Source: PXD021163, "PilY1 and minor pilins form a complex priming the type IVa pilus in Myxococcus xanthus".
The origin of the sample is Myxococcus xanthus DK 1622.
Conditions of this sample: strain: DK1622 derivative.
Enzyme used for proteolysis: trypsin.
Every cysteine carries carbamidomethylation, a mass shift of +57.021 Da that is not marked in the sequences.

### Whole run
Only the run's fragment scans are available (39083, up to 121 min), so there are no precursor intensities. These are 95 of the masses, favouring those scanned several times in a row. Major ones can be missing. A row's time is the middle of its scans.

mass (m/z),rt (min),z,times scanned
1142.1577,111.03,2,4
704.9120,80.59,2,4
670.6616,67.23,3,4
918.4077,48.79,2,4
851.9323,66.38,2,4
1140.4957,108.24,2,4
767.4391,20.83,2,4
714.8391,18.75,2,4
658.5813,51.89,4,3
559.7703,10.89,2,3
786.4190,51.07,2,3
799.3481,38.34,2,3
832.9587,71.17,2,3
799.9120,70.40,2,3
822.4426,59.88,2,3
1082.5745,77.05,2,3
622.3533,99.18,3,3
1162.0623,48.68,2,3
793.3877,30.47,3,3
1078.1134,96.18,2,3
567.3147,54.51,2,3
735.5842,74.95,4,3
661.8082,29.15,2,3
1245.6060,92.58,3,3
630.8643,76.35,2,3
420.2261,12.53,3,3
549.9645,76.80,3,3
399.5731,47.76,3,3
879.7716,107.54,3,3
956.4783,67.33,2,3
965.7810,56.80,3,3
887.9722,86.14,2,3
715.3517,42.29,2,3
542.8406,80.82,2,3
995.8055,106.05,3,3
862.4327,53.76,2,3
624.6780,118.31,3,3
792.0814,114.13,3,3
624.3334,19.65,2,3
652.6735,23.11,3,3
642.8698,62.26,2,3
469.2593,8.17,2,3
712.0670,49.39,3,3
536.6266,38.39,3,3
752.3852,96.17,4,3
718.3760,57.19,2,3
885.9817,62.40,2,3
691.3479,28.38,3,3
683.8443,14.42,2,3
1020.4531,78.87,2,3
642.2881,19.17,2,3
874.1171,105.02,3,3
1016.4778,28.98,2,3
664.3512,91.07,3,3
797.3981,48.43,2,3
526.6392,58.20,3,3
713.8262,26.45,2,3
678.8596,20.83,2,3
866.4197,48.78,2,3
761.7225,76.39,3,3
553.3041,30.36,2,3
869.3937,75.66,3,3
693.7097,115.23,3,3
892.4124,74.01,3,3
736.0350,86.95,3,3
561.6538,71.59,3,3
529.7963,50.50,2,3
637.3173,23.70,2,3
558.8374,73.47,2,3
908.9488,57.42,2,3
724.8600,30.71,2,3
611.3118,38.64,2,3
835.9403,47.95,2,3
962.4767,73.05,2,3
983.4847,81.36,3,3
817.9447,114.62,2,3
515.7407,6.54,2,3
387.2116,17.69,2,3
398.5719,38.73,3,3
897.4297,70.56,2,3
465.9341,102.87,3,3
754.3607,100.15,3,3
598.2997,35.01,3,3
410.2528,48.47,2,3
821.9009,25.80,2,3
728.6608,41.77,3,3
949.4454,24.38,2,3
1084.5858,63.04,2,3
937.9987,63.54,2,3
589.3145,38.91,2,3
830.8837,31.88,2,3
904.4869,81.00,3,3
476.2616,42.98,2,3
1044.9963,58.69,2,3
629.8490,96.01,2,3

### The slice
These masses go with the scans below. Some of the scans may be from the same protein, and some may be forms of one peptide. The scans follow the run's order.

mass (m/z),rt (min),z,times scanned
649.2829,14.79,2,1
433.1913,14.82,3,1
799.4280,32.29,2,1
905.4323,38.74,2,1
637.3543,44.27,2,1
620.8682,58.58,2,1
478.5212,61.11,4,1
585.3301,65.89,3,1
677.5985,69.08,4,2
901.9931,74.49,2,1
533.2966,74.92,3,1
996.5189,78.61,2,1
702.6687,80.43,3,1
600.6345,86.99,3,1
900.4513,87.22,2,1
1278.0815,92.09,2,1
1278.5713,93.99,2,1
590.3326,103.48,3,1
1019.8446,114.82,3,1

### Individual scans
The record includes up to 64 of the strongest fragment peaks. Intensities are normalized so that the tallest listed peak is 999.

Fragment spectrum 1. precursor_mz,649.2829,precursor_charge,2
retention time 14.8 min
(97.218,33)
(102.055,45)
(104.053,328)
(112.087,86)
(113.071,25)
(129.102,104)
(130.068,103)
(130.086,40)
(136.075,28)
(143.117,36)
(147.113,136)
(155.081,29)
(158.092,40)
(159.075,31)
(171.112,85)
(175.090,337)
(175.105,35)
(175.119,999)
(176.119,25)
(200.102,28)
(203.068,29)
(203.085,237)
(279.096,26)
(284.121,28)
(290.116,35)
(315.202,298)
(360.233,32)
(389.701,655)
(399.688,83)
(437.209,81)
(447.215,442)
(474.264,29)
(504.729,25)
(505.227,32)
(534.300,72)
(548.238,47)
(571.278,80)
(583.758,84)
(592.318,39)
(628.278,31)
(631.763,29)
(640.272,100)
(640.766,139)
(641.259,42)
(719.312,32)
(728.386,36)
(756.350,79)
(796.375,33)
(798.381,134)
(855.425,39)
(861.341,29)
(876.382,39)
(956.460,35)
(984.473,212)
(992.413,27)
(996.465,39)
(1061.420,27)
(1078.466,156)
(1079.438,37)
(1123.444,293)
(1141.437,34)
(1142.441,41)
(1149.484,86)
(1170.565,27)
Peptide candidates:
- MASDDANRFDR: 0.99
Source protein: Uncharacterized protein (MXAN_6751, Q1CXK5)
Annotated peaks:
(97.218,33) ?
(102.055,45) ?
(104.053,328) imm. M
(112.087,86) imm. R-17
(113.071,25) ?
(129.102,104) ?
(130.068,103) ?
(130.086,40) ?
(136.075,28) ?
(143.117,36) ?
(147.113,136) ?
(155.081,29) ?
(158.092,40) y1-17
(159.075,31) internal AS
(171.112,85) ?
(175.090,337) a2
(175.105,35) ?
(175.119,999) y1
(176.119,25) ?
(200.102,28) ?
(203.068,29) ?
(203.085,237) b2
(279.096,26) ?
(284.121,28) ?
(290.116,35) b3
(315.202,298) ?
(360.233,32) ?
(389.701,655) y6^2
(399.688,83) ?
(437.209,81) y3
(447.215,442) y7^2
(474.264,29) ?
(504.729,25) y8^2
(505.227,32) ?
(534.300,72) ?
(548.238,47) y9^2
(571.278,80) ?
(583.758,84) y10^2
(592.318,39) ?
(628.278,31) ?
(631.763,29) ?
(640.272,100) precursor-18^2
(640.766,139) precursor-17^2
(641.259,42) ?
(719.312,32) ?
(728.386,36) ?
(756.350,79) ?
(796.375,33) ?
(798.381,134) ?
(855.425,39) ?
(861.341,29) b8
(876.382,39) y7-17
(956.460,35) ?
(984.473,212) ?
(992.413,27) ?
(996.465,39) ?
(1061.420,27) ?
(1078.466,156) y9-17
(1079.438,37) ?
(1123.444,293) b10
(1141.437,34) ?
(1142.441,41) ?
(1149.484,86) y10-17
(1170.565,27) ?

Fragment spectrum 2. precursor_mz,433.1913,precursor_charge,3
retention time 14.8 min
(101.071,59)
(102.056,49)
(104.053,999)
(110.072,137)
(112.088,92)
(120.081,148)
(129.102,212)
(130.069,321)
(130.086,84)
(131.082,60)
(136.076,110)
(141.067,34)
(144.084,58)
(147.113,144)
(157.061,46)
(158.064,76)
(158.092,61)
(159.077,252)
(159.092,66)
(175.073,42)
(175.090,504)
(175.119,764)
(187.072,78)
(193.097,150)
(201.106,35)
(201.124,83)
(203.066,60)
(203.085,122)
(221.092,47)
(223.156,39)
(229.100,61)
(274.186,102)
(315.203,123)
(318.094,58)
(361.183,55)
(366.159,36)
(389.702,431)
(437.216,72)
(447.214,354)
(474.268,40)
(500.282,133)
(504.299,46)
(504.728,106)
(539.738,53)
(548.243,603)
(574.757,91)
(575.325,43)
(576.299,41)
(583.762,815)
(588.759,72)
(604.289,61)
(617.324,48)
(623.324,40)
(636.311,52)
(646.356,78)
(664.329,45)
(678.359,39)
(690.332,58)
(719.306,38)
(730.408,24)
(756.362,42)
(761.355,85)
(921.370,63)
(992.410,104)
Same neutral mass as scan 1, in a different charge state and at about the same time. Shared peaks include scan 1's b2, y1, y3, y6^2, y7^2, y8^2, y9^2 and y10^2.
Peptide candidates:
- MASDDANRFDR: 0.99
Source protein: Uncharacterized protein (MXAN_6751, Q1CXK5)
Annotated peaks:
(101.071,59) ?
(102.056,49) ?
(104.053,999) imm. M
(110.072,137) ?
(112.088,92) imm. R-17
(120.081,148) imm. F
(129.102,212) ?
(130.069,321) ?
(130.086,84) ?
(131.082,60) internal AS-28
(136.076,110) ?
(141.067,34) internal AS-18
(144.084,58) ?
(147.113,144) ?
(157.061,46) ?
(158.064,76) ?
(158.092,61) y1-17
(159.077,252) internal AS
(159.092,66) ?
(175.073,42) internal SD-28
(175.090,504) a2
(175.119,764) y1
(187.072,78) internal DA
(193.097,150) ?
(201.106,35) ?
(201.124,83) ?
(203.066,60) internal SD
(203.085,122) b2
(221.092,47) ?
(223.156,39) ?
(229.100,61) ?
(274.186,102) ?
(315.203,123) ?
(318.094,58) internal SDD
(361.183,55) ?
(366.159,36) ?
(389.702,431) y6^2
(437.216,72) y3
(447.214,354) y7^2
(474.268,40) ?
(500.282,133) ?
(504.299,46) ?
(504.728,106) y8^2
(539.738,53) ?
(548.243,603) y9^2
(574.757,91) y10-18^2
(575.325,43) ?
(576.299,41) ?
(583.762,815) y10^2
(588.759,72) ?
(604.289,61) ?
(617.324,48) ?
(623.324,40) ?
(636.311,52) ?
(646.356,78) ?
(664.329,45) ?
(678.359,39) ?
(690.332,58) y5-17
(719.306,38) ?
(730.408,24) ?
(756.362,42) ?
(761.355,85) ?
(921.370,63) ?
(992.410,104) ?

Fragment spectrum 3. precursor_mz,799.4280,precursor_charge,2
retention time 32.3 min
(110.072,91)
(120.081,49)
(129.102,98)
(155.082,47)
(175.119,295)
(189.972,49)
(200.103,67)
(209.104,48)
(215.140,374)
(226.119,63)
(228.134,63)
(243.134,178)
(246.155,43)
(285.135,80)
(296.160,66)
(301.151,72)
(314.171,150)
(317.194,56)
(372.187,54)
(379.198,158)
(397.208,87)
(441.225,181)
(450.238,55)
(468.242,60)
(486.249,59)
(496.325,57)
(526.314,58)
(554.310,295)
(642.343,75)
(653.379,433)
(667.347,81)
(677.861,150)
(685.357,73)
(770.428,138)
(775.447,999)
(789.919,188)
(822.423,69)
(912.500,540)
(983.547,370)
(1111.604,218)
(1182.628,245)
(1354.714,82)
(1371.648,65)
Peptide candidates: not identified

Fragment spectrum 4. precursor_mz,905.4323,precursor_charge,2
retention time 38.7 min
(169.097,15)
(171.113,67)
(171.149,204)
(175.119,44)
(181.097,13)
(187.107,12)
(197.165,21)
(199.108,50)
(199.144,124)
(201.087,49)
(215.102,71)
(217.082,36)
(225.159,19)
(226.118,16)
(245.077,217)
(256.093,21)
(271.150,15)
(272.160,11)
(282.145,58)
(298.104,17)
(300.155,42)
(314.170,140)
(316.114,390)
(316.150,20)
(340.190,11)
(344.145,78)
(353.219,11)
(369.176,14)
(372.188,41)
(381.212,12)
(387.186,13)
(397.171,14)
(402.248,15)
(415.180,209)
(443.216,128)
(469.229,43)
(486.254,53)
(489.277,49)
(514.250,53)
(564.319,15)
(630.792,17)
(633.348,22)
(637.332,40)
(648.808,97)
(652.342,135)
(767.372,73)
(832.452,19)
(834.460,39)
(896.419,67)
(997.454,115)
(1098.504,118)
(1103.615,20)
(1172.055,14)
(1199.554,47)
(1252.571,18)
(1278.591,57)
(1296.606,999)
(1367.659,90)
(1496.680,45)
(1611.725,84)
Peptide candidates:
- VVDEAPTTTEDYSGGLR: 0.50
- VVDEAPTTTEDYSGGIR: 0.50
Source protein: Uncharacterized protein (MXAN_6751, Q1CXK5)
Annotated peaks under the best match:
(169.097,15) internal AP
(171.113,67) internal GL
(171.149,204) a2
(175.119,44) y1
(181.097,13) internal PT-18
(187.107,12) internal VD-28
(197.165,21) ?
(199.108,50) internal PT
(199.144,124) b2
(201.087,49) internal EA
(215.102,71) internal VD
(217.082,36) internal DE-28
(225.159,19) ?
(226.118,16) ?
(245.077,217) internal DE
(256.093,21) ?
(271.150,15) ?
(272.160,11) ?
(282.145,58) internal PTT-18
(298.104,17) internal DEA-18
(300.155,42) internal PTT
(314.170,140) b3
(316.114,390) internal DEA
(316.150,20) ?
(340.190,11) ?
(344.145,78) internal VDE
(353.219,11) ?
(369.176,14) ?
(372.188,41) ?
(381.212,12) ?
(387.186,13) ?
(397.171,14) ?
(402.248,15) y4
(415.180,209) internal VDEA
(443.216,128) b4
(469.229,43) ?
(486.254,53) a5
(489.277,49) y5
(514.250,53) b5
(564.319,15) ?
(630.792,17) ?
(633.348,22) ?
(637.332,40) ?
(648.808,97) y12^2
(652.342,135) y6
(767.372,73) y7
(832.452,19) ?
(834.460,39) ?
(896.419,67) y8
(997.454,115) y9
(1098.504,118) y10
(1103.615,20) ?
(1172.055,14) ?
(1199.554,47) y11
(1252.571,18) ?
(1278.591,57) y12-18
(1296.606,999) y12
(1367.659,90) y13
(1496.680,45) y14
(1611.725,84) y15

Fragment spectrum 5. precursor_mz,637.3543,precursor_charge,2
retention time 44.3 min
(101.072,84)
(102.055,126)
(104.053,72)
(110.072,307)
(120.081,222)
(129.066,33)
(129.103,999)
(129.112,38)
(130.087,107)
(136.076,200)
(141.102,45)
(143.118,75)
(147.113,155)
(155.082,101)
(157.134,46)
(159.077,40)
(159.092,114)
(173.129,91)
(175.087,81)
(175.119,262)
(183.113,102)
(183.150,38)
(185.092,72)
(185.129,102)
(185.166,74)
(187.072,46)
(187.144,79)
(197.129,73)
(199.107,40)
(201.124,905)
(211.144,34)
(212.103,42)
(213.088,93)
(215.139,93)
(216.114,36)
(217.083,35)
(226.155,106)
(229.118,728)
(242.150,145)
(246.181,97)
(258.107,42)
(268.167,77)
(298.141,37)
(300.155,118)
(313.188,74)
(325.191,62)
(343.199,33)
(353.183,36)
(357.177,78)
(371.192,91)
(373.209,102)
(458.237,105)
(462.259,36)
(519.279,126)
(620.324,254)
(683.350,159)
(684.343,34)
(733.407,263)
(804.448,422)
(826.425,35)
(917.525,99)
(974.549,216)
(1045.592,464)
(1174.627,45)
Peptide candidates:
- VEAGLALTGSEVK: 0.99
Source protein: SsrA-binding protein (smpB, Q1DAN7)
Annotated peaks:
(101.072,84) internal AG-28
(102.055,126) imm. E
(104.053,72) ?
(110.072,307) ?
(120.081,222) ?
(129.066,33) internal AG
(129.103,999) y1-18
(129.112,38) ?
(130.087,107) y1-17
(136.076,200) ?
(141.102,45) ?
(143.118,75) ?
(147.113,155) y1
(155.082,101) ?
(157.134,46) internal LA-28
(159.077,40) internal TG
(159.092,114) ?
(173.129,91) ?
(175.087,81) ?
(175.119,262) ?
(183.113,102) ?
(183.150,38) ?
(185.092,72) ?
(185.129,102) internal LA
(185.166,74) ?
(187.072,46) ?
(187.144,79) internal LT-28
(197.129,73) internal LT-18
(199.107,40) ?
(201.124,905) a2
(211.144,34) ?
(212.103,42) ?
(213.088,93) ?
(215.139,93) internal LT
(216.114,36) ?
(217.083,35) internal SE
(226.155,106) ?
(229.118,728) b2
(242.150,145) internal AGL
(246.181,97) y2
(258.107,42) internal EAG
(268.167,77) ?
(298.141,37) ?
(300.155,118) b3
(313.188,74) internal AGLA
(325.191,62) ?
(343.199,33) internal ALTG
(353.183,36) ?
(357.177,78) b4
(371.192,91) internal EAGL
(373.209,102) ?
(458.237,105) ?
(462.259,36) y4
(519.279,126) y5
(620.324,254) y6
(683.350,159) ?
(684.343,34) ?
(733.407,263) y7
(804.448,422) y8
(826.425,35) ?
(917.525,99) y9
(974.549,216) y10
(1045.592,464) y11
(1174.627,45) y12

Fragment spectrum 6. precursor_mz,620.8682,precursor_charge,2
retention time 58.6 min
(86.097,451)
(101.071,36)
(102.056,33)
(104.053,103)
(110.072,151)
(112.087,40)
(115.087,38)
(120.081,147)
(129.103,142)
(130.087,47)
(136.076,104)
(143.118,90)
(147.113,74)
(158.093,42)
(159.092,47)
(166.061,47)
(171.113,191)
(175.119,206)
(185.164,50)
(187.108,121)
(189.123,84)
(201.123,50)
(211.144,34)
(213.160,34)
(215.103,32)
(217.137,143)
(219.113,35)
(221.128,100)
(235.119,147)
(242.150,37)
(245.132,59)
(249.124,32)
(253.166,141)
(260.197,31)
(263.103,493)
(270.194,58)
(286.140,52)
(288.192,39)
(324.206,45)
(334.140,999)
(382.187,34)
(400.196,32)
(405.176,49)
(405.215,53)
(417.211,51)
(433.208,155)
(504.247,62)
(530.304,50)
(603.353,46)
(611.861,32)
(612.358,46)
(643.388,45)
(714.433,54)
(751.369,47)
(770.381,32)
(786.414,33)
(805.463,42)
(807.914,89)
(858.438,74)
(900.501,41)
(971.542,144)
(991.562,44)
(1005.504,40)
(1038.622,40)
Peptide candidates:
- LRAWALLGGGAR: 0.99
Source protein: Uncharacterized protein (MXAN_6751, Q1CXK5)
Annotated peaks:
(86.097,451) imm. L/I
(101.071,36) ?
(102.056,33) ?
(104.053,103) ?
(110.072,151) ?
(112.087,40) imm. R-17
(115.087,38) ?
(120.081,147) ?
(129.103,142) ?
(130.087,47) ?
(136.076,104) ?
(143.118,90) ?
(147.113,74) ?
(158.093,42) y1-17
(159.092,47) imm. W
(166.061,47) ?
(171.113,191) ?
(175.119,206) y1
(185.164,50) ?
(187.108,121) ?
(189.123,84) ?
(201.123,50) ?
(211.144,34) ?
(213.160,34) ?
(215.103,32) ?
(217.137,143) ?
(219.113,35) ?
(221.128,100) ?
(235.119,147) ?
(242.150,37) ?
(245.132,59) ?
(249.124,32) ?
(253.166,141) b2-17
(260.197,31) ?
(263.103,493) ?
(270.194,58) b2
(286.140,52) ?
(288.192,39) ?
(324.206,45) b3-17
(334.140,999) ?
(382.187,34) ?
(400.196,32) y5-17
(405.176,49) ?
(405.215,53) ?
(417.211,51) ?
(433.208,155) ?
(504.247,62) ?
(530.304,50) y6
(603.353,46) ?
(611.861,32) precursor-18^2
(612.358,46) precursor-17^2
(643.388,45) y7
(714.433,54) y8
(751.369,47) ?
(770.381,32) ?
(786.414,33) ?
(805.463,42) ?
(807.914,89) ?
(858.438,74) ?
(900.501,41) y9
(971.542,144) y10
(991.562,44) ?
(1005.504,40) ?
(1038.622,40) ?

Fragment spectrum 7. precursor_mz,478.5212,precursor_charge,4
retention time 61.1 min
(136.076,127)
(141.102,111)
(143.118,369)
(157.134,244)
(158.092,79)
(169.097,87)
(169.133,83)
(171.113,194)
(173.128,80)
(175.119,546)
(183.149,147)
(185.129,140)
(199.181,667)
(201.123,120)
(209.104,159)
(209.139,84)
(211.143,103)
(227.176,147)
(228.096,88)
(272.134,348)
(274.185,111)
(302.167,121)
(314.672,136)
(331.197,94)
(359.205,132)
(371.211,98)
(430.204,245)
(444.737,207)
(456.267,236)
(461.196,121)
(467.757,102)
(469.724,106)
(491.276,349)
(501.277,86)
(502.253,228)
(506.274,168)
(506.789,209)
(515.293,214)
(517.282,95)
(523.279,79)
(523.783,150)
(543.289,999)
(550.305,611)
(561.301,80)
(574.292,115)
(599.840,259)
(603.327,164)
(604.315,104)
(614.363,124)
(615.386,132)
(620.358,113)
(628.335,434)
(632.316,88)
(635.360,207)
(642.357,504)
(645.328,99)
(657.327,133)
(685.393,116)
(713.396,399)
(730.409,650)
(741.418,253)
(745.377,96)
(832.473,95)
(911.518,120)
Peptide candidates:
- RN(deam)SALVAVSTGLLHGMKR: 0.90
Source protein: Protease HtpX homolog (htpX, Q1DEU3)
Annotated peaks:
(136.076,127) ?
(141.102,111) ?
(143.118,369) internal VA-28
(157.134,244) internal AL-28
(158.092,79) y1-17
(169.097,87) ?
(169.133,83) ?
(171.113,194) internal VA
(173.128,80) ?
(175.119,546) y1
(183.149,147) ?
(185.129,140) internal AL
(199.181,667) internal LL-28
(201.123,120) ?
(209.104,159) ?
(209.139,84) ?
(211.143,103) ?
(227.176,147) internal LL
(228.096,88) ?
(272.134,348) b2
(274.185,111) ?
(302.167,121) ?
(314.672,136) y5^2
(331.197,94) ?
(359.205,132) ?
(371.211,98) y6^2
(430.204,245) b4
(444.737,207) ?
(456.267,236) y8^2
(461.196,121) ?
(467.757,102) ?
(469.724,106) ?
(491.276,349) y4
(501.277,86) ?
(502.253,228) ?
(506.274,168) ?
(506.789,209) y9^2
(515.293,214) a5
(517.282,95) ?
(523.279,79) ?
(523.783,150) ?
(543.289,999) b5
(550.305,611) y10^2
(561.301,80) ?
(574.292,115) ?
(599.840,259) y11^2
(603.327,164) ?
(604.315,104) ?
(614.363,124) a6
(615.386,132) ?
(620.358,113) ?
(628.335,434) y5
(632.316,88) ?
(635.360,207) y12^2
(642.357,504) b6
(645.328,99) ?
(657.327,133) ?
(685.393,116) ?
(713.396,399) b7
(730.409,650) b15-18^2
(741.418,253) y6
(745.377,96) ?
(832.473,95) ?
(911.518,120) y8

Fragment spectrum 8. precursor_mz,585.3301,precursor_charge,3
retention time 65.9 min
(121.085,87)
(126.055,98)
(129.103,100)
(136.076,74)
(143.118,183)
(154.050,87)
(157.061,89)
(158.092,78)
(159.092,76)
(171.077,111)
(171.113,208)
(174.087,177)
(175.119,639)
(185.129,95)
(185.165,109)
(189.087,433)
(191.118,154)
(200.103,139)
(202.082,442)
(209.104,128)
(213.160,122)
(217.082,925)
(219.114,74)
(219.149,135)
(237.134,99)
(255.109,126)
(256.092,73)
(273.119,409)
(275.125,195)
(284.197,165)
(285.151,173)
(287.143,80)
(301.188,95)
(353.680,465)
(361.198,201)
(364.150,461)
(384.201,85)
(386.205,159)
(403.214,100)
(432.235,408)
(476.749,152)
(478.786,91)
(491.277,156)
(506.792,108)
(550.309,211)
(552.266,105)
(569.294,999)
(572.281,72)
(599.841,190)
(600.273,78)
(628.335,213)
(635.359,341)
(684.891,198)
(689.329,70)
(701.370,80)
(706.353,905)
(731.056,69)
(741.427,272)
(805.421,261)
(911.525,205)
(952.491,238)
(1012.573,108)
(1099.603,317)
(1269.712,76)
Against scan 7, the neutral mass is about 157.09 Da lighter. The peaks in common include that scan's y1, y4, y5, y8, y9^2, y10^2, y11^2 and y12^2. Shifted by that mass: scan 7's b4 to 273.119 (b3 here), b5 to 386.205 (b4 here).
Peptide candidates:
- NSALVAVSTGLLHGMKR: 0.99
Source protein: Protease HtpX homolog (htpX, Q1DEU3)
Annotated peaks:
(121.085,87) ?
(126.055,98) ?
(129.103,100) ?
(136.076,74) ?
(143.118,183) ?
(154.050,87) ?
(157.061,89) ?
(158.092,78) y1-17
(159.092,76) ?
(171.077,111) ?
(171.113,208) ?
(174.087,177) a2
(175.119,639) y1
(185.129,95) ?
(185.165,109) ?
(189.087,433) ?
(191.118,154) ?
(200.103,139) ?
(202.082,442) b2
(209.104,128) ?
(213.160,122) ?
(217.082,925) ?
(219.114,74) ?
(219.149,135) ?
(237.134,99) ?
(255.109,126) b3-18
(256.092,73) b3-17
(273.119,409) b3
(275.125,195) ?
(284.197,165) internal ALV
(285.151,173) ?
(287.143,80) ?
(301.188,95) ?
(353.680,465) ?
(361.198,201) ?
(364.150,461) ?
(384.201,85) ?
(386.205,159) b4
(403.214,100) ?
(432.235,408) ?
(476.749,152) ?
(478.786,91) ?
(491.277,156) y4
(506.792,108) y9^2
(550.309,211) y10^2
(552.266,105) ?
(569.294,999) ?
(572.281,72) ?
(599.841,190) y11^2
(600.273,78) ?
(628.335,213) y5
(635.359,341) y12^2
(684.891,198) y13^2
(689.329,70) ?
(701.370,80) ?
(706.353,905) ?
(731.056,69) ?
(741.427,272) ?
(805.421,261) ?
(911.525,205) y8
(952.491,238) ?
(1012.573,108) y9
(1099.603,317) y10
(1269.712,76) y12

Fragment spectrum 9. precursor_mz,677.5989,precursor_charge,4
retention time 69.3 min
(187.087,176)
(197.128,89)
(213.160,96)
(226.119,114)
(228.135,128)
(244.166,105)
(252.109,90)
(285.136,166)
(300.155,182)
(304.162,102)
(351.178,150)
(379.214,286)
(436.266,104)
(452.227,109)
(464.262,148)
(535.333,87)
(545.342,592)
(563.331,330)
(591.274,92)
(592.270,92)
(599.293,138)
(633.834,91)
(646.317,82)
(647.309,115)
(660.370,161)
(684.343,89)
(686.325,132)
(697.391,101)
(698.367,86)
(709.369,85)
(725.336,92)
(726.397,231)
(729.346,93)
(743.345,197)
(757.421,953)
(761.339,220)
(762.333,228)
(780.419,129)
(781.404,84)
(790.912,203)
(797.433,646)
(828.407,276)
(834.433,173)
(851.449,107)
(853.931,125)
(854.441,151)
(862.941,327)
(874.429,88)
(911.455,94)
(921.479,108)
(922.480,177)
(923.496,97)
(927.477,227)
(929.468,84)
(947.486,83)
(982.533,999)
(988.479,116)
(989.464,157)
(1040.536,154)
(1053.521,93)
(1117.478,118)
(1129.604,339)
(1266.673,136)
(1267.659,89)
Peptide candidates:
- IVNHVYAWGSGGTVHFPQPDGTLVR: 0.99
Source protein: Uncharacterized protein (MXAN_6751, Q1CXK5)
Annotated peaks:
(187.087,176) ?
(197.128,89) ?
(213.160,96) b2
(226.119,114) internal PQ
(228.135,128) ?
(244.166,105) ?
(252.109,90) internal NH
(285.136,166) internal HF
(300.155,182) ?
(304.162,102) ?
(351.178,150) internal VNH
(379.214,286) y7^2
(436.266,104) a4
(452.227,109) ?
(464.262,148) b4
(535.333,87) a5
(545.342,592) y5
(563.331,330) b5
(591.274,92) ?
(592.270,92) ?
(599.293,138) ?
(633.834,91) y11^2
(646.317,82) ?
(647.309,115) ?
(660.370,161) y6
(684.343,89) ?
(686.325,132) ?
(697.391,101) ?
(698.367,86) ?
(709.369,85) b6-17
(725.336,92) ?
(726.397,231) b6
(729.346,93) ?
(743.345,197) ?
(757.421,953) y7
(761.339,220) ?
(762.333,228) ?
(780.419,129) ?
(781.404,84) ?
(790.912,203) y15^2
(797.433,646) b7
(828.407,276) ?
(834.433,173) y16^2
(851.449,107) ?
(853.931,125) y17-18^2
(854.441,151) ?
(862.941,327) y17^2
(874.429,88) ?
(911.455,94) ?
(921.479,108) ?
(922.480,177) ?
(923.496,97) ?
(927.477,227) ?
(929.468,84) ?
(947.486,83) ?
(982.533,999) y9
(988.479,116) ?
(989.464,157) ?
(1040.536,154) b9
(1053.521,93) ?
(1117.478,118) ?
(1129.604,339) y10
(1266.673,136) y11
(1267.659,89) ?

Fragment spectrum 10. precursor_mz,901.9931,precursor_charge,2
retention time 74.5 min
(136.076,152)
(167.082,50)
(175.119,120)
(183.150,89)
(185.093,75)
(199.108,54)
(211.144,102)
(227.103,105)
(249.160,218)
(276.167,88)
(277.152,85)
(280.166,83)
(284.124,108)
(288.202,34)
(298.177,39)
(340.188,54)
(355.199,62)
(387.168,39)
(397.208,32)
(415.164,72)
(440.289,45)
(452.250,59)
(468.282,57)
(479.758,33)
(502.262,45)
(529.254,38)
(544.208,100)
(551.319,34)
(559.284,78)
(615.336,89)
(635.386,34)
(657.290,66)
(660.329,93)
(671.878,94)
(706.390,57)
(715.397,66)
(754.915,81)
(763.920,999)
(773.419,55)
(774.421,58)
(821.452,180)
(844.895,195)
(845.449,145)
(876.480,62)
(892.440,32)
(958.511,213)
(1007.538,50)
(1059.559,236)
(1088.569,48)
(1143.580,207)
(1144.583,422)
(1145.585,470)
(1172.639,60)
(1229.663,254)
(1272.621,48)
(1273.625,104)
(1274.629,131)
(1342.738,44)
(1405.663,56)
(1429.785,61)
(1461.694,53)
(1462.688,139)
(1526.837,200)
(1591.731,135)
Peptide candidates:
- IYPSLGLTHGETFVLR: 0.99
Source protein: Uncharacterized protein (MXAN_6751, Q1CXK5)
Annotated peaks:
(136.076,152) imm. Y
(167.082,50) internal PS-18
(175.119,120) y1
(183.150,89) ?
(185.093,75) internal PS
(199.108,54) ?
(211.144,102) ?
(227.103,105) ?
(249.160,218) a2
(276.167,88) ?
(277.152,85) b2
(280.166,83) internal PSL-18
(284.124,108) ?
(288.202,34) y2
(298.177,39) internal PSL
(340.188,54) ?
(355.199,62) internal PSLG
(387.168,39) ?
(397.208,32) ?
(415.164,72) ?
(440.289,45) ?
(452.250,59) ?
(468.282,57) internal PSLGL
(479.758,33) y8^2
(502.262,45) ?
(529.254,38) ?
(544.208,100) ?
(551.319,34) ?
(559.284,78) ?
(615.336,89) y11^2
(635.386,34) y5
(657.290,66) ?
(660.329,93) ?
(671.878,94) y12^2
(706.390,57) y13-18^2
(715.397,66) y13^2
(754.915,81) y14-18^2
(763.920,999) y14^2
(773.419,55) ?
(774.421,58) ?
(821.452,180) y7
(844.895,195) ?
(845.449,145) y15^2
(876.480,62) ?
(892.440,32) ?
(958.511,213) y8
(1007.538,50) ?
(1059.559,236) y9
(1088.569,48) ?
(1143.580,207) ?
(1144.583,422) ?
(1145.585,470) ?
(1172.639,60) y10
(1229.663,254) y11
(1272.621,48) ?
(1273.625,104) ?
(1274.629,131) ?
(1342.738,44) y12
(1405.663,56) ?
(1429.785,61) y13
(1461.694,53) ?
(1462.688,139) ?
(1526.837,200) y14
(1591.731,135) ?
Probable second peptide in the scan: LPEGMEPSWLTGPETR (2+), giving b2 211.144, y2 276.167, b3 340.188, b4 397.208, y4 502.262, y5 559.284, b6 657.290, y6 660.329, y7 773.419, y10 1143.580, y11 1272.621

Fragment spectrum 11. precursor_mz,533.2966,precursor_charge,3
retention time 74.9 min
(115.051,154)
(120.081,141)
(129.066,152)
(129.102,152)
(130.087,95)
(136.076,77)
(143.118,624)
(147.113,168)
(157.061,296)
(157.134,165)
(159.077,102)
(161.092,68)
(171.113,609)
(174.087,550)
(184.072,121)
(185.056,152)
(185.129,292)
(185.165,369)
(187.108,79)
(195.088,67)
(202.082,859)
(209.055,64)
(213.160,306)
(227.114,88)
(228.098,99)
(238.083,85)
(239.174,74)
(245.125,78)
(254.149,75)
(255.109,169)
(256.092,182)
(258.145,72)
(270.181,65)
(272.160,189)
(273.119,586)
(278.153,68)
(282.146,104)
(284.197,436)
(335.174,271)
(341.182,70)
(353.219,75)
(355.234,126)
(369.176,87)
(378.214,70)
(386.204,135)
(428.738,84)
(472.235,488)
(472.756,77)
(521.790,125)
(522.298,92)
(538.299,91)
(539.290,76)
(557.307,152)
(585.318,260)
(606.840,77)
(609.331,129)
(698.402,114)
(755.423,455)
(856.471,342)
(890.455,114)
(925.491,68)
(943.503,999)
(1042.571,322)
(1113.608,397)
Against scan 8, this peptide measures about 156.10 Da lighter. Shared peaks include scan 8's b2, b3 and b4. Moved by the same mass, divided by the ion's charge: scan 8's y4 to 335.174 (y3 here), y5 to 472.235 (y4 here), y8 to 755.423 (y7 here), y9 to 856.471 (y8 here), y9^2 to 428.738 (y8^2 here).
Peptide candidates:
- NSALVAVSTGLLHGMK: 0.99
Source protein: Protease HtpX homolog (htpX, Q1DEU3)
Annotated peaks:
(115.051,154) ?
(120.081,141) ?
(129.066,152) ?
(129.102,152) y1-18
(130.087,95) y1-17
(136.076,77) ?
(143.118,624) internal VA-28
(147.113,168) y1
(157.061,296) ?
(157.134,165) internal AL-28
(159.077,102) internal SA
(161.092,68) ?
(171.113,609) internal VA
(174.087,550) a2
(184.072,121) b2-18
(185.056,152) b2-17
(185.129,292) internal AL
(185.165,369) internal LV-28
(187.108,79) internal VS
(195.088,67) internal HG
(202.082,859) b2
(209.055,64) ?
(213.160,306) internal LV
(227.114,88) ?
(228.098,99) ?
(238.083,85) ?
(239.174,74) ?
(245.125,78) a3
(254.149,75) internal SAL-18
(255.109,169) b3-18
(256.092,182) b3-17
(258.145,72) internal AVS
(270.181,65) internal VAV
(272.160,189) internal SAL
(273.119,586) b3
(278.153,68) y2
(282.146,104) ?
(284.197,436) internal ALV
(335.174,271) y3
(341.182,70) ?
(353.219,75) ?
(355.234,126) internal ALVA
(369.176,87) b4-17
(378.214,70) y7^2
(386.204,135) b4
(428.738,84) y8^2
(472.235,488) y4
(472.756,77) ?
(521.790,125) y10^2
(522.298,92) ?
(538.299,91) b6-18
(539.290,76) ?
(557.307,152) y11^2
(585.318,260) y5
(606.840,77) y12^2
(609.331,129) ?
(698.402,114) y6
(755.423,455) y7
(856.471,342) y8
(890.455,114) ?
(925.491,68) y9-18
(943.503,999) y9
(1042.571,322) y10
(1113.608,397) y11

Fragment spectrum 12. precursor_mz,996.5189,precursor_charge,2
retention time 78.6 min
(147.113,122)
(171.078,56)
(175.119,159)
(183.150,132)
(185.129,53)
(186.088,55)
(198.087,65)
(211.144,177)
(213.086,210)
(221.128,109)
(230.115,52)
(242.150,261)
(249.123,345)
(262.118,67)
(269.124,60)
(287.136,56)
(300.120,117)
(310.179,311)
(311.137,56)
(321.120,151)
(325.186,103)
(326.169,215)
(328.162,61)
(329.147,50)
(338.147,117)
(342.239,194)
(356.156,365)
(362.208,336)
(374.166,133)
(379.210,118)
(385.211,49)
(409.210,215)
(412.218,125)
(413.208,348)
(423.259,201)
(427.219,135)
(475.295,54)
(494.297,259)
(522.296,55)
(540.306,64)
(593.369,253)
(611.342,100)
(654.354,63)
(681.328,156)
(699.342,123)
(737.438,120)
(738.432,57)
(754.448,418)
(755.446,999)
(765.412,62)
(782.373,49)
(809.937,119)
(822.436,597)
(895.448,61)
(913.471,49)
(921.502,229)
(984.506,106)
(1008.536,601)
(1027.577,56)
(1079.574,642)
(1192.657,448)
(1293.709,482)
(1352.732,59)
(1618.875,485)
Peptide candidates:
- AGGTSPDLTLASVGGDVALYK: 0.99
Source protein: Uncharacterized protein (MXAN_6751, Q1CXK5)
Annotated peaks:
(147.113,122) y1
(171.078,56) ?
(175.119,159) ?
(183.150,132) ?
(185.129,53) internal LA
(186.088,55) b3
(198.087,65) ?
(211.144,177) ?
(213.086,210) internal PD
(221.128,109) ?
(230.115,52) ?
(242.150,261) ?
(249.123,345) ?
(262.118,67) ?
(269.124,60) b4-18
(287.136,56) b4
(300.120,117) internal SPD
(310.179,311) y2
(311.137,56) ?
(321.120,151) ?
(325.186,103) ?
(326.169,215) ?
(328.162,61) ?
(329.147,50) internal VGGD
(338.147,117) ?
(342.239,194) ?
(356.156,365) b5-18
(362.208,336) ?
(374.166,133) b5
(379.210,118) ?
(385.211,49) ?
(409.210,215) ?
(412.218,125) ?
(413.208,348) ?
(423.259,201) y3
(427.219,135) internal PDLT
(475.295,54) ?
(494.297,259) y4
(522.296,55) ?
(540.306,64) internal PDLTL
(593.369,253) y5
(611.342,100) internal PDLTLA
(654.354,63) ?
(681.328,156) b8-18
(699.342,123) b8
(737.438,120) ?
(738.432,57) ?
(754.448,418) ?
(755.446,999) ?
(765.412,62) y7
(782.373,49) b9-18
(809.937,119) y16^2
(822.436,597) y8
(895.448,61) b10-18
(913.471,49) b10
(921.502,229) y9
(984.506,106) b11
(1008.536,601) y10
(1027.577,56) ?
(1079.574,642) y11
(1192.657,448) y12
(1293.709,482) y13
(1352.732,59) ?
(1618.875,485) y16

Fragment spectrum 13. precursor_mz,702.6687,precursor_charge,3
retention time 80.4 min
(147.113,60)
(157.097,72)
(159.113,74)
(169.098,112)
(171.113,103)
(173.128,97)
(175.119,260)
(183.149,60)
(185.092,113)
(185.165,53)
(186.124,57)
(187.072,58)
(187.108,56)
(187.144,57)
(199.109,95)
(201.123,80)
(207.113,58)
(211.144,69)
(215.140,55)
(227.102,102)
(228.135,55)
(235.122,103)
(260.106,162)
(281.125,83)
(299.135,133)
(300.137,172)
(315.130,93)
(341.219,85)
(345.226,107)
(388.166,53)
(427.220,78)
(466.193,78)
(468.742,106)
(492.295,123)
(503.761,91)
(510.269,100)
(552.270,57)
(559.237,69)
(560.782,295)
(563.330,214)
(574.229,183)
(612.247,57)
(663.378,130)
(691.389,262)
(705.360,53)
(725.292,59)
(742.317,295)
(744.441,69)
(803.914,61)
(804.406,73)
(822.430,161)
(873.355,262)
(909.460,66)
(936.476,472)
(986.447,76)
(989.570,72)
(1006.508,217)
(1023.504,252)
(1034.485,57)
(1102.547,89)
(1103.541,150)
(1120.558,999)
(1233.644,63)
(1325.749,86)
Peptide candidates:
- MQQGEPAMLPSNMQAFGIR: 0.99
Source protein: Protease HtpX homolog (htpX, Q1DEU3)
Annotated peaks:
(147.113,60) ?
(157.097,72) internal PS-28
(159.113,74) ?
(169.098,112) internal PA
(171.113,103) internal GI
(173.128,97) ?
(175.119,260) y1
(183.149,60) internal LP-28
(185.092,113) internal PS
(185.165,53) ?
(186.124,57) ?
(187.072,58) internal GE
(187.108,56) ?
(187.144,57) ?
(199.109,95) internal EP-28
(201.123,80) ?
(207.113,58) ?
(211.144,69) internal LP
(215.140,55) ?
(227.102,102) internal EP
(228.135,55) ?
(235.122,103) ?
(260.106,162) b2
(281.125,83) internal PSN-18
(299.135,133) internal PSN
(300.137,172) internal PAM
(315.130,93) internal QGE
(341.219,85) ?
(345.226,107) y3
(388.166,53) b3
(427.220,78) ?
(466.193,78) ?
(468.742,106) y8^2
(492.295,123) y4
(503.761,91) ?
(510.269,100) ?
(552.270,57) y10-17^2
(559.237,69) ?
(560.782,295) y10^2
(563.330,214) y5
(574.229,183) b5
(612.247,57) ?
(663.378,130) ?
(691.389,262) y6
(705.360,53) ?
(725.292,59) b7-17
(742.317,295) b7
(744.441,69) ?
(803.914,61) ?
(804.406,73) ?
(822.430,161) y7
(873.355,262) b8
(909.460,66) ?
(936.476,472) y8
(986.447,76) b9
(989.570,72) ?
(1006.508,217) ?
(1023.504,252) y9
(1034.485,57) ?
(1102.547,89) y10-18
(1103.541,150) y10-17
(1120.558,999) y10
(1233.644,63) y11
(1325.749,86) ?

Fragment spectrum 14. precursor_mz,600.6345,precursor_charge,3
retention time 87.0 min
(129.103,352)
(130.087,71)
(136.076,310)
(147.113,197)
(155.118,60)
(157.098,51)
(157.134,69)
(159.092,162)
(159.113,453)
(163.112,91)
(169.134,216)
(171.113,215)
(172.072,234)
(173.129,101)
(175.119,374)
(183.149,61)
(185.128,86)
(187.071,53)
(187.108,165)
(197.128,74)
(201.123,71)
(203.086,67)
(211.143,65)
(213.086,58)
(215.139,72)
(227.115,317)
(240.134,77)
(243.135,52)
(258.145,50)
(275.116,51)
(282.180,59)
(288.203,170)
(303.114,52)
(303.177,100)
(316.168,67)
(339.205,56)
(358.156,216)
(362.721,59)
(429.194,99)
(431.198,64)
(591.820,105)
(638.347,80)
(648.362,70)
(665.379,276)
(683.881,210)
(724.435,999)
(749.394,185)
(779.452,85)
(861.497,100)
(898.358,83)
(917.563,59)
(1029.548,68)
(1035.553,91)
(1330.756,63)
Peptide candidates:
- GGGMMALFSSHPPLELR: 0.99
Source protein: Protease HtpX homolog (htpX, Q1DEU3)
Annotated peaks:
(129.103,352) ?
(130.087,71) ?
(136.076,310) ?
(147.113,197) ?
(155.118,60) ?
(157.098,51) ?
(157.134,69) ?
(159.092,162) ?
(159.113,453) ?
(163.112,91) ?
(169.134,216) ?
(171.113,215) ?
(172.072,234) b3
(173.129,101) ?
(175.119,374) y1
(183.149,61) ?
(185.128,86) ?
(187.071,53) ?
(187.108,165) ?
(197.128,74) ?
(201.123,71) ?
(203.086,67) ?
(211.143,65) ?
(213.086,58) ?
(215.139,72) ?
(227.115,317) ?
(240.134,77) ?
(243.135,52) ?
(258.145,50) ?
(275.116,51) a4
(282.180,59) ?
(288.203,170) y2
(303.114,52) b4
(303.177,100) ?
(316.168,67) internal MAL
(339.205,56) ?
(358.156,216) ?
(362.721,59) y6^2
(429.194,99) ?
(431.198,64) ?
(591.820,105) y10^2
(638.347,80) ?
(648.362,70) y11^2
(665.379,276) ?
(683.881,210) y12^2
(724.435,999) y6
(749.394,185) y13^2
(779.452,85) ?
(861.497,100) y7
(898.358,83) ?
(917.563,59) ?
(1029.548,68) ?
(1035.553,91) y9
(1330.756,63) ?

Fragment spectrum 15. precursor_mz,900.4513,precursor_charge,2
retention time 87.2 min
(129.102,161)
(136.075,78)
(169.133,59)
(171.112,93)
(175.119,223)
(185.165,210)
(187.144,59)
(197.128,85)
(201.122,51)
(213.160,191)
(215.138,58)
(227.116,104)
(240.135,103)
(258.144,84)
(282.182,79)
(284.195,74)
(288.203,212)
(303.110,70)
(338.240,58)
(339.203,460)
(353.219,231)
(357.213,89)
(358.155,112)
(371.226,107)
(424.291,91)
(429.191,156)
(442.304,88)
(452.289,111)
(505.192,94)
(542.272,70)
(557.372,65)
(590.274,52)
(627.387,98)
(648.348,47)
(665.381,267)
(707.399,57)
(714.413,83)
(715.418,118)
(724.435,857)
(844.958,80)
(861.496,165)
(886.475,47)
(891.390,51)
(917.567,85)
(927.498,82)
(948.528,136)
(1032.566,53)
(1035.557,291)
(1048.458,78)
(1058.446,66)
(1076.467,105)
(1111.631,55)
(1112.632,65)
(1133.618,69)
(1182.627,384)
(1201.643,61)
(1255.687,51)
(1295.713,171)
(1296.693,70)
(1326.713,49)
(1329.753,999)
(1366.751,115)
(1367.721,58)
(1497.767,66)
Same neutral mass as scan 14, in a different charge state and at about the same time. The peaks in common include scan 14's b4, y1, y2, y6, y7 and y9.
Peptide candidates:
- GGGMMALFSSHPPLELR: 0.99
Source protein: Protease HtpX homolog (htpX, Q1DEU3)
Annotated peaks:
(129.102,161) ?
(136.075,78) ?
(169.133,59) ?
(171.112,93) ?
(175.119,223) y1
(185.165,210) ?
(187.144,59) ?
(197.128,85) ?
(201.122,51) ?
(213.160,191) ?
(215.138,58) ?
(227.116,104) ?
(240.135,103) ?
(258.144,84) ?
(282.182,79) ?
(284.195,74) ?
(288.203,212) y2
(303.110,70) b4
(338.240,58) ?
(339.203,460) ?
(353.219,231) ?
(357.213,89) ?
(358.155,112) ?
(371.226,107) ?
(424.291,91) ?
(429.191,156) ?
(442.304,88) ?
(452.289,111) ?
(505.192,94) b6
(542.272,70) ?
(557.372,65) ?
(590.274,52) ?
(627.387,98) y5
(648.348,47) ?
(665.381,267) ?
(707.399,57) ?
(714.413,83) ?
(715.418,118) ?
(724.435,857) y6
(844.958,80) ?
(861.496,165) y7
(886.475,47) ?
(891.390,51) ?
(917.567,85) ?
(927.498,82) ?
(948.528,136) y8
(1032.566,53) ?
(1035.557,291) y9
(1048.458,78) ?
(1058.446,66) ?
(1076.467,105) b11
(1111.631,55) ?
(1112.632,65) ?
(1133.618,69) ?
(1182.627,384) y10
(1201.643,61) ?
(1255.687,51) ?
(1295.713,171) y11
(1296.693,70) ?
(1326.713,49) ?
(1329.753,999) ?
(1366.751,115) y12
(1367.721,58) ?
(1497.767,66) ?

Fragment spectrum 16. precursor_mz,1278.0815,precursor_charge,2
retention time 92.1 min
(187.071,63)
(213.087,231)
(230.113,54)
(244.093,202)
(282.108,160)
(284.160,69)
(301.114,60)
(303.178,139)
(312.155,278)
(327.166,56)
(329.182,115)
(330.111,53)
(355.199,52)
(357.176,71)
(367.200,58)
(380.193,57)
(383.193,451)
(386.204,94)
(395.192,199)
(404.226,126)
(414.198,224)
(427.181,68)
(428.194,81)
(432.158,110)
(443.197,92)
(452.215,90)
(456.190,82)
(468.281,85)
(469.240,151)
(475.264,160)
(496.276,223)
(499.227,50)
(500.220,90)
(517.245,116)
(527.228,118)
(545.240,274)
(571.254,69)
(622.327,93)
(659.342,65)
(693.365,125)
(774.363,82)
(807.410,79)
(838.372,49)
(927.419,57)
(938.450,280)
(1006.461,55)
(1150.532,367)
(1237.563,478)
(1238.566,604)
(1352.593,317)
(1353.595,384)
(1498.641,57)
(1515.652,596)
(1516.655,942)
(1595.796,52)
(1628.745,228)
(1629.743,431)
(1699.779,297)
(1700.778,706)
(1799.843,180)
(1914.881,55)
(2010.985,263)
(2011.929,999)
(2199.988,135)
Peptide candidates:
- DAGIGMPDVAIYDSPDMNAFATGAR: 0.99
Source protein: Protease HtpX homolog (htpX, Q1DEU3)
Annotated peaks:
(187.071,63) b2
(213.087,231) ?
(230.113,54) internal ATG
(244.093,202) b3
(282.108,160) ?
(284.160,69) ?
(301.114,60) ?
(303.178,139) y3
(312.155,278) internal PDV
(327.166,56) ?
(329.182,115) a4
(330.111,53) ?
(355.199,52) ?
(357.176,71) b4
(367.200,58) ?
(380.193,57) ?
(383.193,451) internal PDVA
(386.204,94) a5
(395.192,199) ?
(404.226,126) y4
(414.198,224) b5
(427.181,68) ?
(428.194,81) ?
(432.158,110) internal DMNA
(443.197,92) internal MPDV
(452.215,90) ?
(456.190,82) ?
(468.281,85) ?
(469.240,151) ?
(475.264,160) y5
(496.276,223) internal PDVAI
(499.227,50) ?
(500.220,90) ?
(517.245,116) a6
(527.228,118) b6-18
(545.240,274) b6
(571.254,69) ?
(622.327,93) y6
(659.342,65) internal PDVAIY
(693.365,125) y7
(774.363,82) ?
(807.410,79) y8
(838.372,49) b9-18
(927.419,57) b10
(938.450,280) y9
(1006.461,55) ?
(1150.532,367) y11
(1237.563,478) y12
(1238.566,604) y12 13C
(1352.593,317) y13
(1353.595,384) y13 13C
(1498.641,57) y14-17
(1515.652,596) y14
(1516.655,942) y14 13C
(1595.796,52) ?
(1628.745,228) y15
(1629.743,431) y15 13C
(1699.779,297) y16
(1700.778,706) ?
(1799.843,180) ?
(1914.881,55) ?
(2010.985,263) ?
(2011.929,999) ?
(2199.988,135) ?

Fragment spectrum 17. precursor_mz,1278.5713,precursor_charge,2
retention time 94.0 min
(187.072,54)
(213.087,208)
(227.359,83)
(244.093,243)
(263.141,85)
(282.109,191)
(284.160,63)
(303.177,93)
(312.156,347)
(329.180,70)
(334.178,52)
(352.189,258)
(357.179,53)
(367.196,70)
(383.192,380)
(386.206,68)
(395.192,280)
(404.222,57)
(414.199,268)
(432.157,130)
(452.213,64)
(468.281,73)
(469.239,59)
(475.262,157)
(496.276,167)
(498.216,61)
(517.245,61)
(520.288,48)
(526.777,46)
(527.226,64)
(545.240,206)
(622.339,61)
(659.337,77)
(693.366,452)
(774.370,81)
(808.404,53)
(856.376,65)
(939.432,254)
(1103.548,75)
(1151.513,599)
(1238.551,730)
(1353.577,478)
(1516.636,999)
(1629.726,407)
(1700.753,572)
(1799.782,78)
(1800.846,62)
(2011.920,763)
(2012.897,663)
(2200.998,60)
Compared with scan 16, this peptide measures about 0.98 Da heavier. Shared peaks include that scan's b4, b5, b6, y3, y4, y5, y6 and y7. Shifted by that mass: scan 16's y8 to 808.404, y9 to 939.432, y11 to 1151.513, y12 to 1238.551, y13 to 1353.577.
Peptide candidates:
- DAGIGMPDVAIYDSPDMN(deam)AFATGAR: 0.99
Source protein: Protease HtpX homolog (htpX, Q1DEU3)
Annotated peaks:
(187.072,54) b2
(213.087,208) internal PD
(227.359,83) ?
(244.093,243) b3
(263.141,85) ?
(282.109,191) ?
(284.160,63) ?
(303.177,93) y3
(312.156,347) internal PDV
(329.180,70) a4
(334.178,52) ?
(352.189,258) ?
(357.179,53) b4
(367.196,70) ?
(383.192,380) internal PDVA
(386.206,68) a5
(395.192,280) ?
(404.222,57) y4
(414.199,268) b5
(432.157,130) ?
(452.213,64) ?
(468.281,73) ?
(469.239,59) ?
(475.262,157) y5
(496.276,167) internal PDVAI
(498.216,61) ?
(517.245,61) a6
(520.288,48) ?
(526.777,46) ?
(527.226,64) b6-18
(545.240,206) b6
(622.339,61) y6
(659.337,77) internal PDVAIY
(693.366,452) y7
(774.370,81) ?
(808.404,53) y8
(856.376,65) b9
(939.432,254) y9
(1103.548,75) ?
(1151.513,599) y11
(1238.551,730) y12
(1353.577,478) y13
(1516.636,999) y14
(1629.726,407) y15
(1700.753,572) y16
(1799.782,78) ?
(1800.846,62) ?
(2011.920,763) y19
(2012.897,663) ?
(2200.998,60) ?

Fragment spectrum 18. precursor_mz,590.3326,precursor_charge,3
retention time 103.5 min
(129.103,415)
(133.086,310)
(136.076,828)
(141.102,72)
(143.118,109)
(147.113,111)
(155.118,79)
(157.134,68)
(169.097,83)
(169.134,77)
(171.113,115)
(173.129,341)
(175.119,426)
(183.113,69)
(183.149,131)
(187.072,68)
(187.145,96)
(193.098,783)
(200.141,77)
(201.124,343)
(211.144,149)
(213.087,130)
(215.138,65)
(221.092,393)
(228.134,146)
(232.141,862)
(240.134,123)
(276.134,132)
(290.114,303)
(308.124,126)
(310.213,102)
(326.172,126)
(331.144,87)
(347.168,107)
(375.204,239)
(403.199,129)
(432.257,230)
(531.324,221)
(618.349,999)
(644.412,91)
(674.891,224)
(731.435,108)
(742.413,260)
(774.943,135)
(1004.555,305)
Peptide candidates:
- GYSIIPLVLYFRN(deam)GR: 0.99
Source protein: SsrA-binding protein (smpB, Q1DAN7)
Annotated peaks:
(129.103,415) ?
(133.086,310) ?
(136.076,828) imm. Y
(141.102,72) ?
(143.118,109) ?
(147.113,111) ?
(155.118,79) ?
(157.134,68) ?
(169.097,83) ?
(169.134,77) ?
(171.113,115) ?
(173.129,341) internal SI-28
(175.119,426) y1
(183.113,69) internal SI-18
(183.149,131) internal IP-28
(187.072,68) ?
(187.145,96) ?
(193.098,783) a2
(200.141,77) ?
(201.124,343) internal SI
(211.144,149) internal IP
(213.087,130) ?
(215.138,65) ?
(221.092,393) b2
(228.134,146) ?
(232.141,862) y2
(240.134,123) ?
(276.134,132) ?
(290.114,303) b3-18
(308.124,126) b3
(310.213,102) internal PLV
(326.172,126) ?
(331.144,87) ?
(347.168,107) y3
(375.204,239) ?
(403.199,129) b4-18
(432.257,230) ?
(531.324,221) ?
(618.349,999) y10^2
(644.412,91) ?
(674.891,224) y11^2
(731.435,108) y12^2
(742.413,260) ?
(774.943,135) y13^2
(1004.555,305) ?

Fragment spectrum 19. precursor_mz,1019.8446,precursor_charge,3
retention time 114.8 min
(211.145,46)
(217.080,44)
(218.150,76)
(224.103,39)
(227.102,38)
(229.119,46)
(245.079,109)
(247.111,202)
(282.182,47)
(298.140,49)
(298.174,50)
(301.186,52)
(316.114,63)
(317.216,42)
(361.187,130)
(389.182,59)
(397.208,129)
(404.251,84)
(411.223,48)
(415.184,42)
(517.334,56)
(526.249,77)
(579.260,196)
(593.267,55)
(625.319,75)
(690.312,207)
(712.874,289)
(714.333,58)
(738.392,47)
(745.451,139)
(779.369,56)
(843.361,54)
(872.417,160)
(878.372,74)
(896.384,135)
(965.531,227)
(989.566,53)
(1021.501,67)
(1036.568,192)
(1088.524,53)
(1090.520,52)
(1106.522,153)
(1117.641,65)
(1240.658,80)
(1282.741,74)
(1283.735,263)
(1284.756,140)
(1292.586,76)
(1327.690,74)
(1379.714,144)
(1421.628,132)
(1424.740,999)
Peptide candidates:
- FSGVGMSETPIADEVLPSGFAGYVELSVAK: 0.99
Source protein: Uncharacterized protein (MXAN_6751, Q1CXK5)
Annotated peaks:
(211.145,46) internal PI
(217.080,44) internal SE
(218.150,76) y2
(224.103,39) ?
(227.102,38) ?
(229.119,46) internal EV
(245.079,109) internal DE
(247.111,202) ?
(282.182,47) internal PIA
(298.140,49) ?
(298.174,50) internal LPS
(301.186,52) ?
(316.114,63) internal ADE
(317.216,42) y3
(361.187,130) ?
(389.182,59) internal PSGF
(397.208,129) internal PIAD
(404.251,84) y4
(411.223,48) ?
(415.184,42) internal SETP
(517.334,56) y5
(526.249,77) internal PIADE
(579.260,196) b6
(593.267,55) ?
(625.319,75) internal PIADEV
(690.312,207) ?
(712.874,289) y14^2
(714.333,58) ?
(738.392,47) ?
(745.451,139) y7
(779.369,56) ?
(843.361,54) ?
(872.417,160) ?
(878.372,74) b9-18
(896.384,135) b9
(965.531,227) y9
(989.566,53) ?
(1021.501,67) ?
(1036.568,192) y10
(1088.524,53) ?
(1090.520,52) ?
(1106.522,153) b11
(1117.641,65) ?
(1240.658,80) y12
(1282.741,74) ?
(1283.735,263) ?
(1284.756,140) ?
(1292.586,76) b13
(1327.690,74) y13
(1379.714,144) ?
(1421.628,132) b14
(1424.740,999) y14

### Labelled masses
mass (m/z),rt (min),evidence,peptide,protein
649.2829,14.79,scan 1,MASDDANRFDR,Uncharacterized protein (Q1CXK5)
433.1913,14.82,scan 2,MASDDANRFDR,Uncharacterized protein (Q1CXK5)
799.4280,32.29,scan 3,unassigned,-
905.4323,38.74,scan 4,VVDEAPTTTEDYSGGLR (I or L uncertain),Uncharacterized protein (Q1CXK5)
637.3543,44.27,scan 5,VEAGLALTGSEVK,smpB
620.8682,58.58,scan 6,LRAWALLGGGAR,Uncharacterized protein (Q1CXK5)
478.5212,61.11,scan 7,RN(deam)SALVAVSTGLLHGMKR,htpX
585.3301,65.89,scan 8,NSALVAVSTGLLHGMKR,htpX
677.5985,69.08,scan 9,IVNHVYAWGSGGTVHFPQPDGTLVR,Uncharacterized protein (Q1CXK5)
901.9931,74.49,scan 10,IYPSLGLTHGETFVLR,Uncharacterized protein (Q1CXK5)
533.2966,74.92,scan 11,NSALVAVSTGLLHGMK,htpX
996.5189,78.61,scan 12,AGGTSPDLTLASVGGDVALYK,Uncharacterized protein (Q1CXK5)
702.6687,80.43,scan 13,MQQGEPAMLPSNMQAFGIR,htpX
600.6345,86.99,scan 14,GGGMMALFSSHPPLELR,htpX
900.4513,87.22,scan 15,GGGMMALFSSHPPLELR,htpX
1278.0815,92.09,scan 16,DAGIGMPDVAIYDSPDMNAFATGAR,htpX
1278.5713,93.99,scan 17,DAGIGMPDVAIYDSPDMN(deam)AFATGAR,htpX
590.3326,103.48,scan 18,GYSIIPLVLYFRN(deam)GR,smpB
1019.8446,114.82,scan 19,FSGVGMSETPIADEVLPSGFAGYVELSVAK,Uncharacterized protein (Q1CXK5)

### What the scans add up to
- Scans 1, 2, 4, 6, 9, 10, 12 and 19: 7 peptides of Uncharacterized protein (MXAN_6751, Q1CXK5). These scans cover residues 91-106, 115-131, 226-236, 250-270, 274-285, 339-368 and 432-456 of its 470 residues.
- Scans 5 and 18: 2 peptides of SsrA-binding protein (smpB, Q1DAN7). These scans cover residues 35-47 and 112-126 of its 162 residues.
- Scans 7, 8, 11, 13, 14, 15, 16 and 17: 6 peptides of Protease HtpX homolog (htpX, Q1DEU3). These scans cover residues 101-143 and 259-294 of its 305 residues.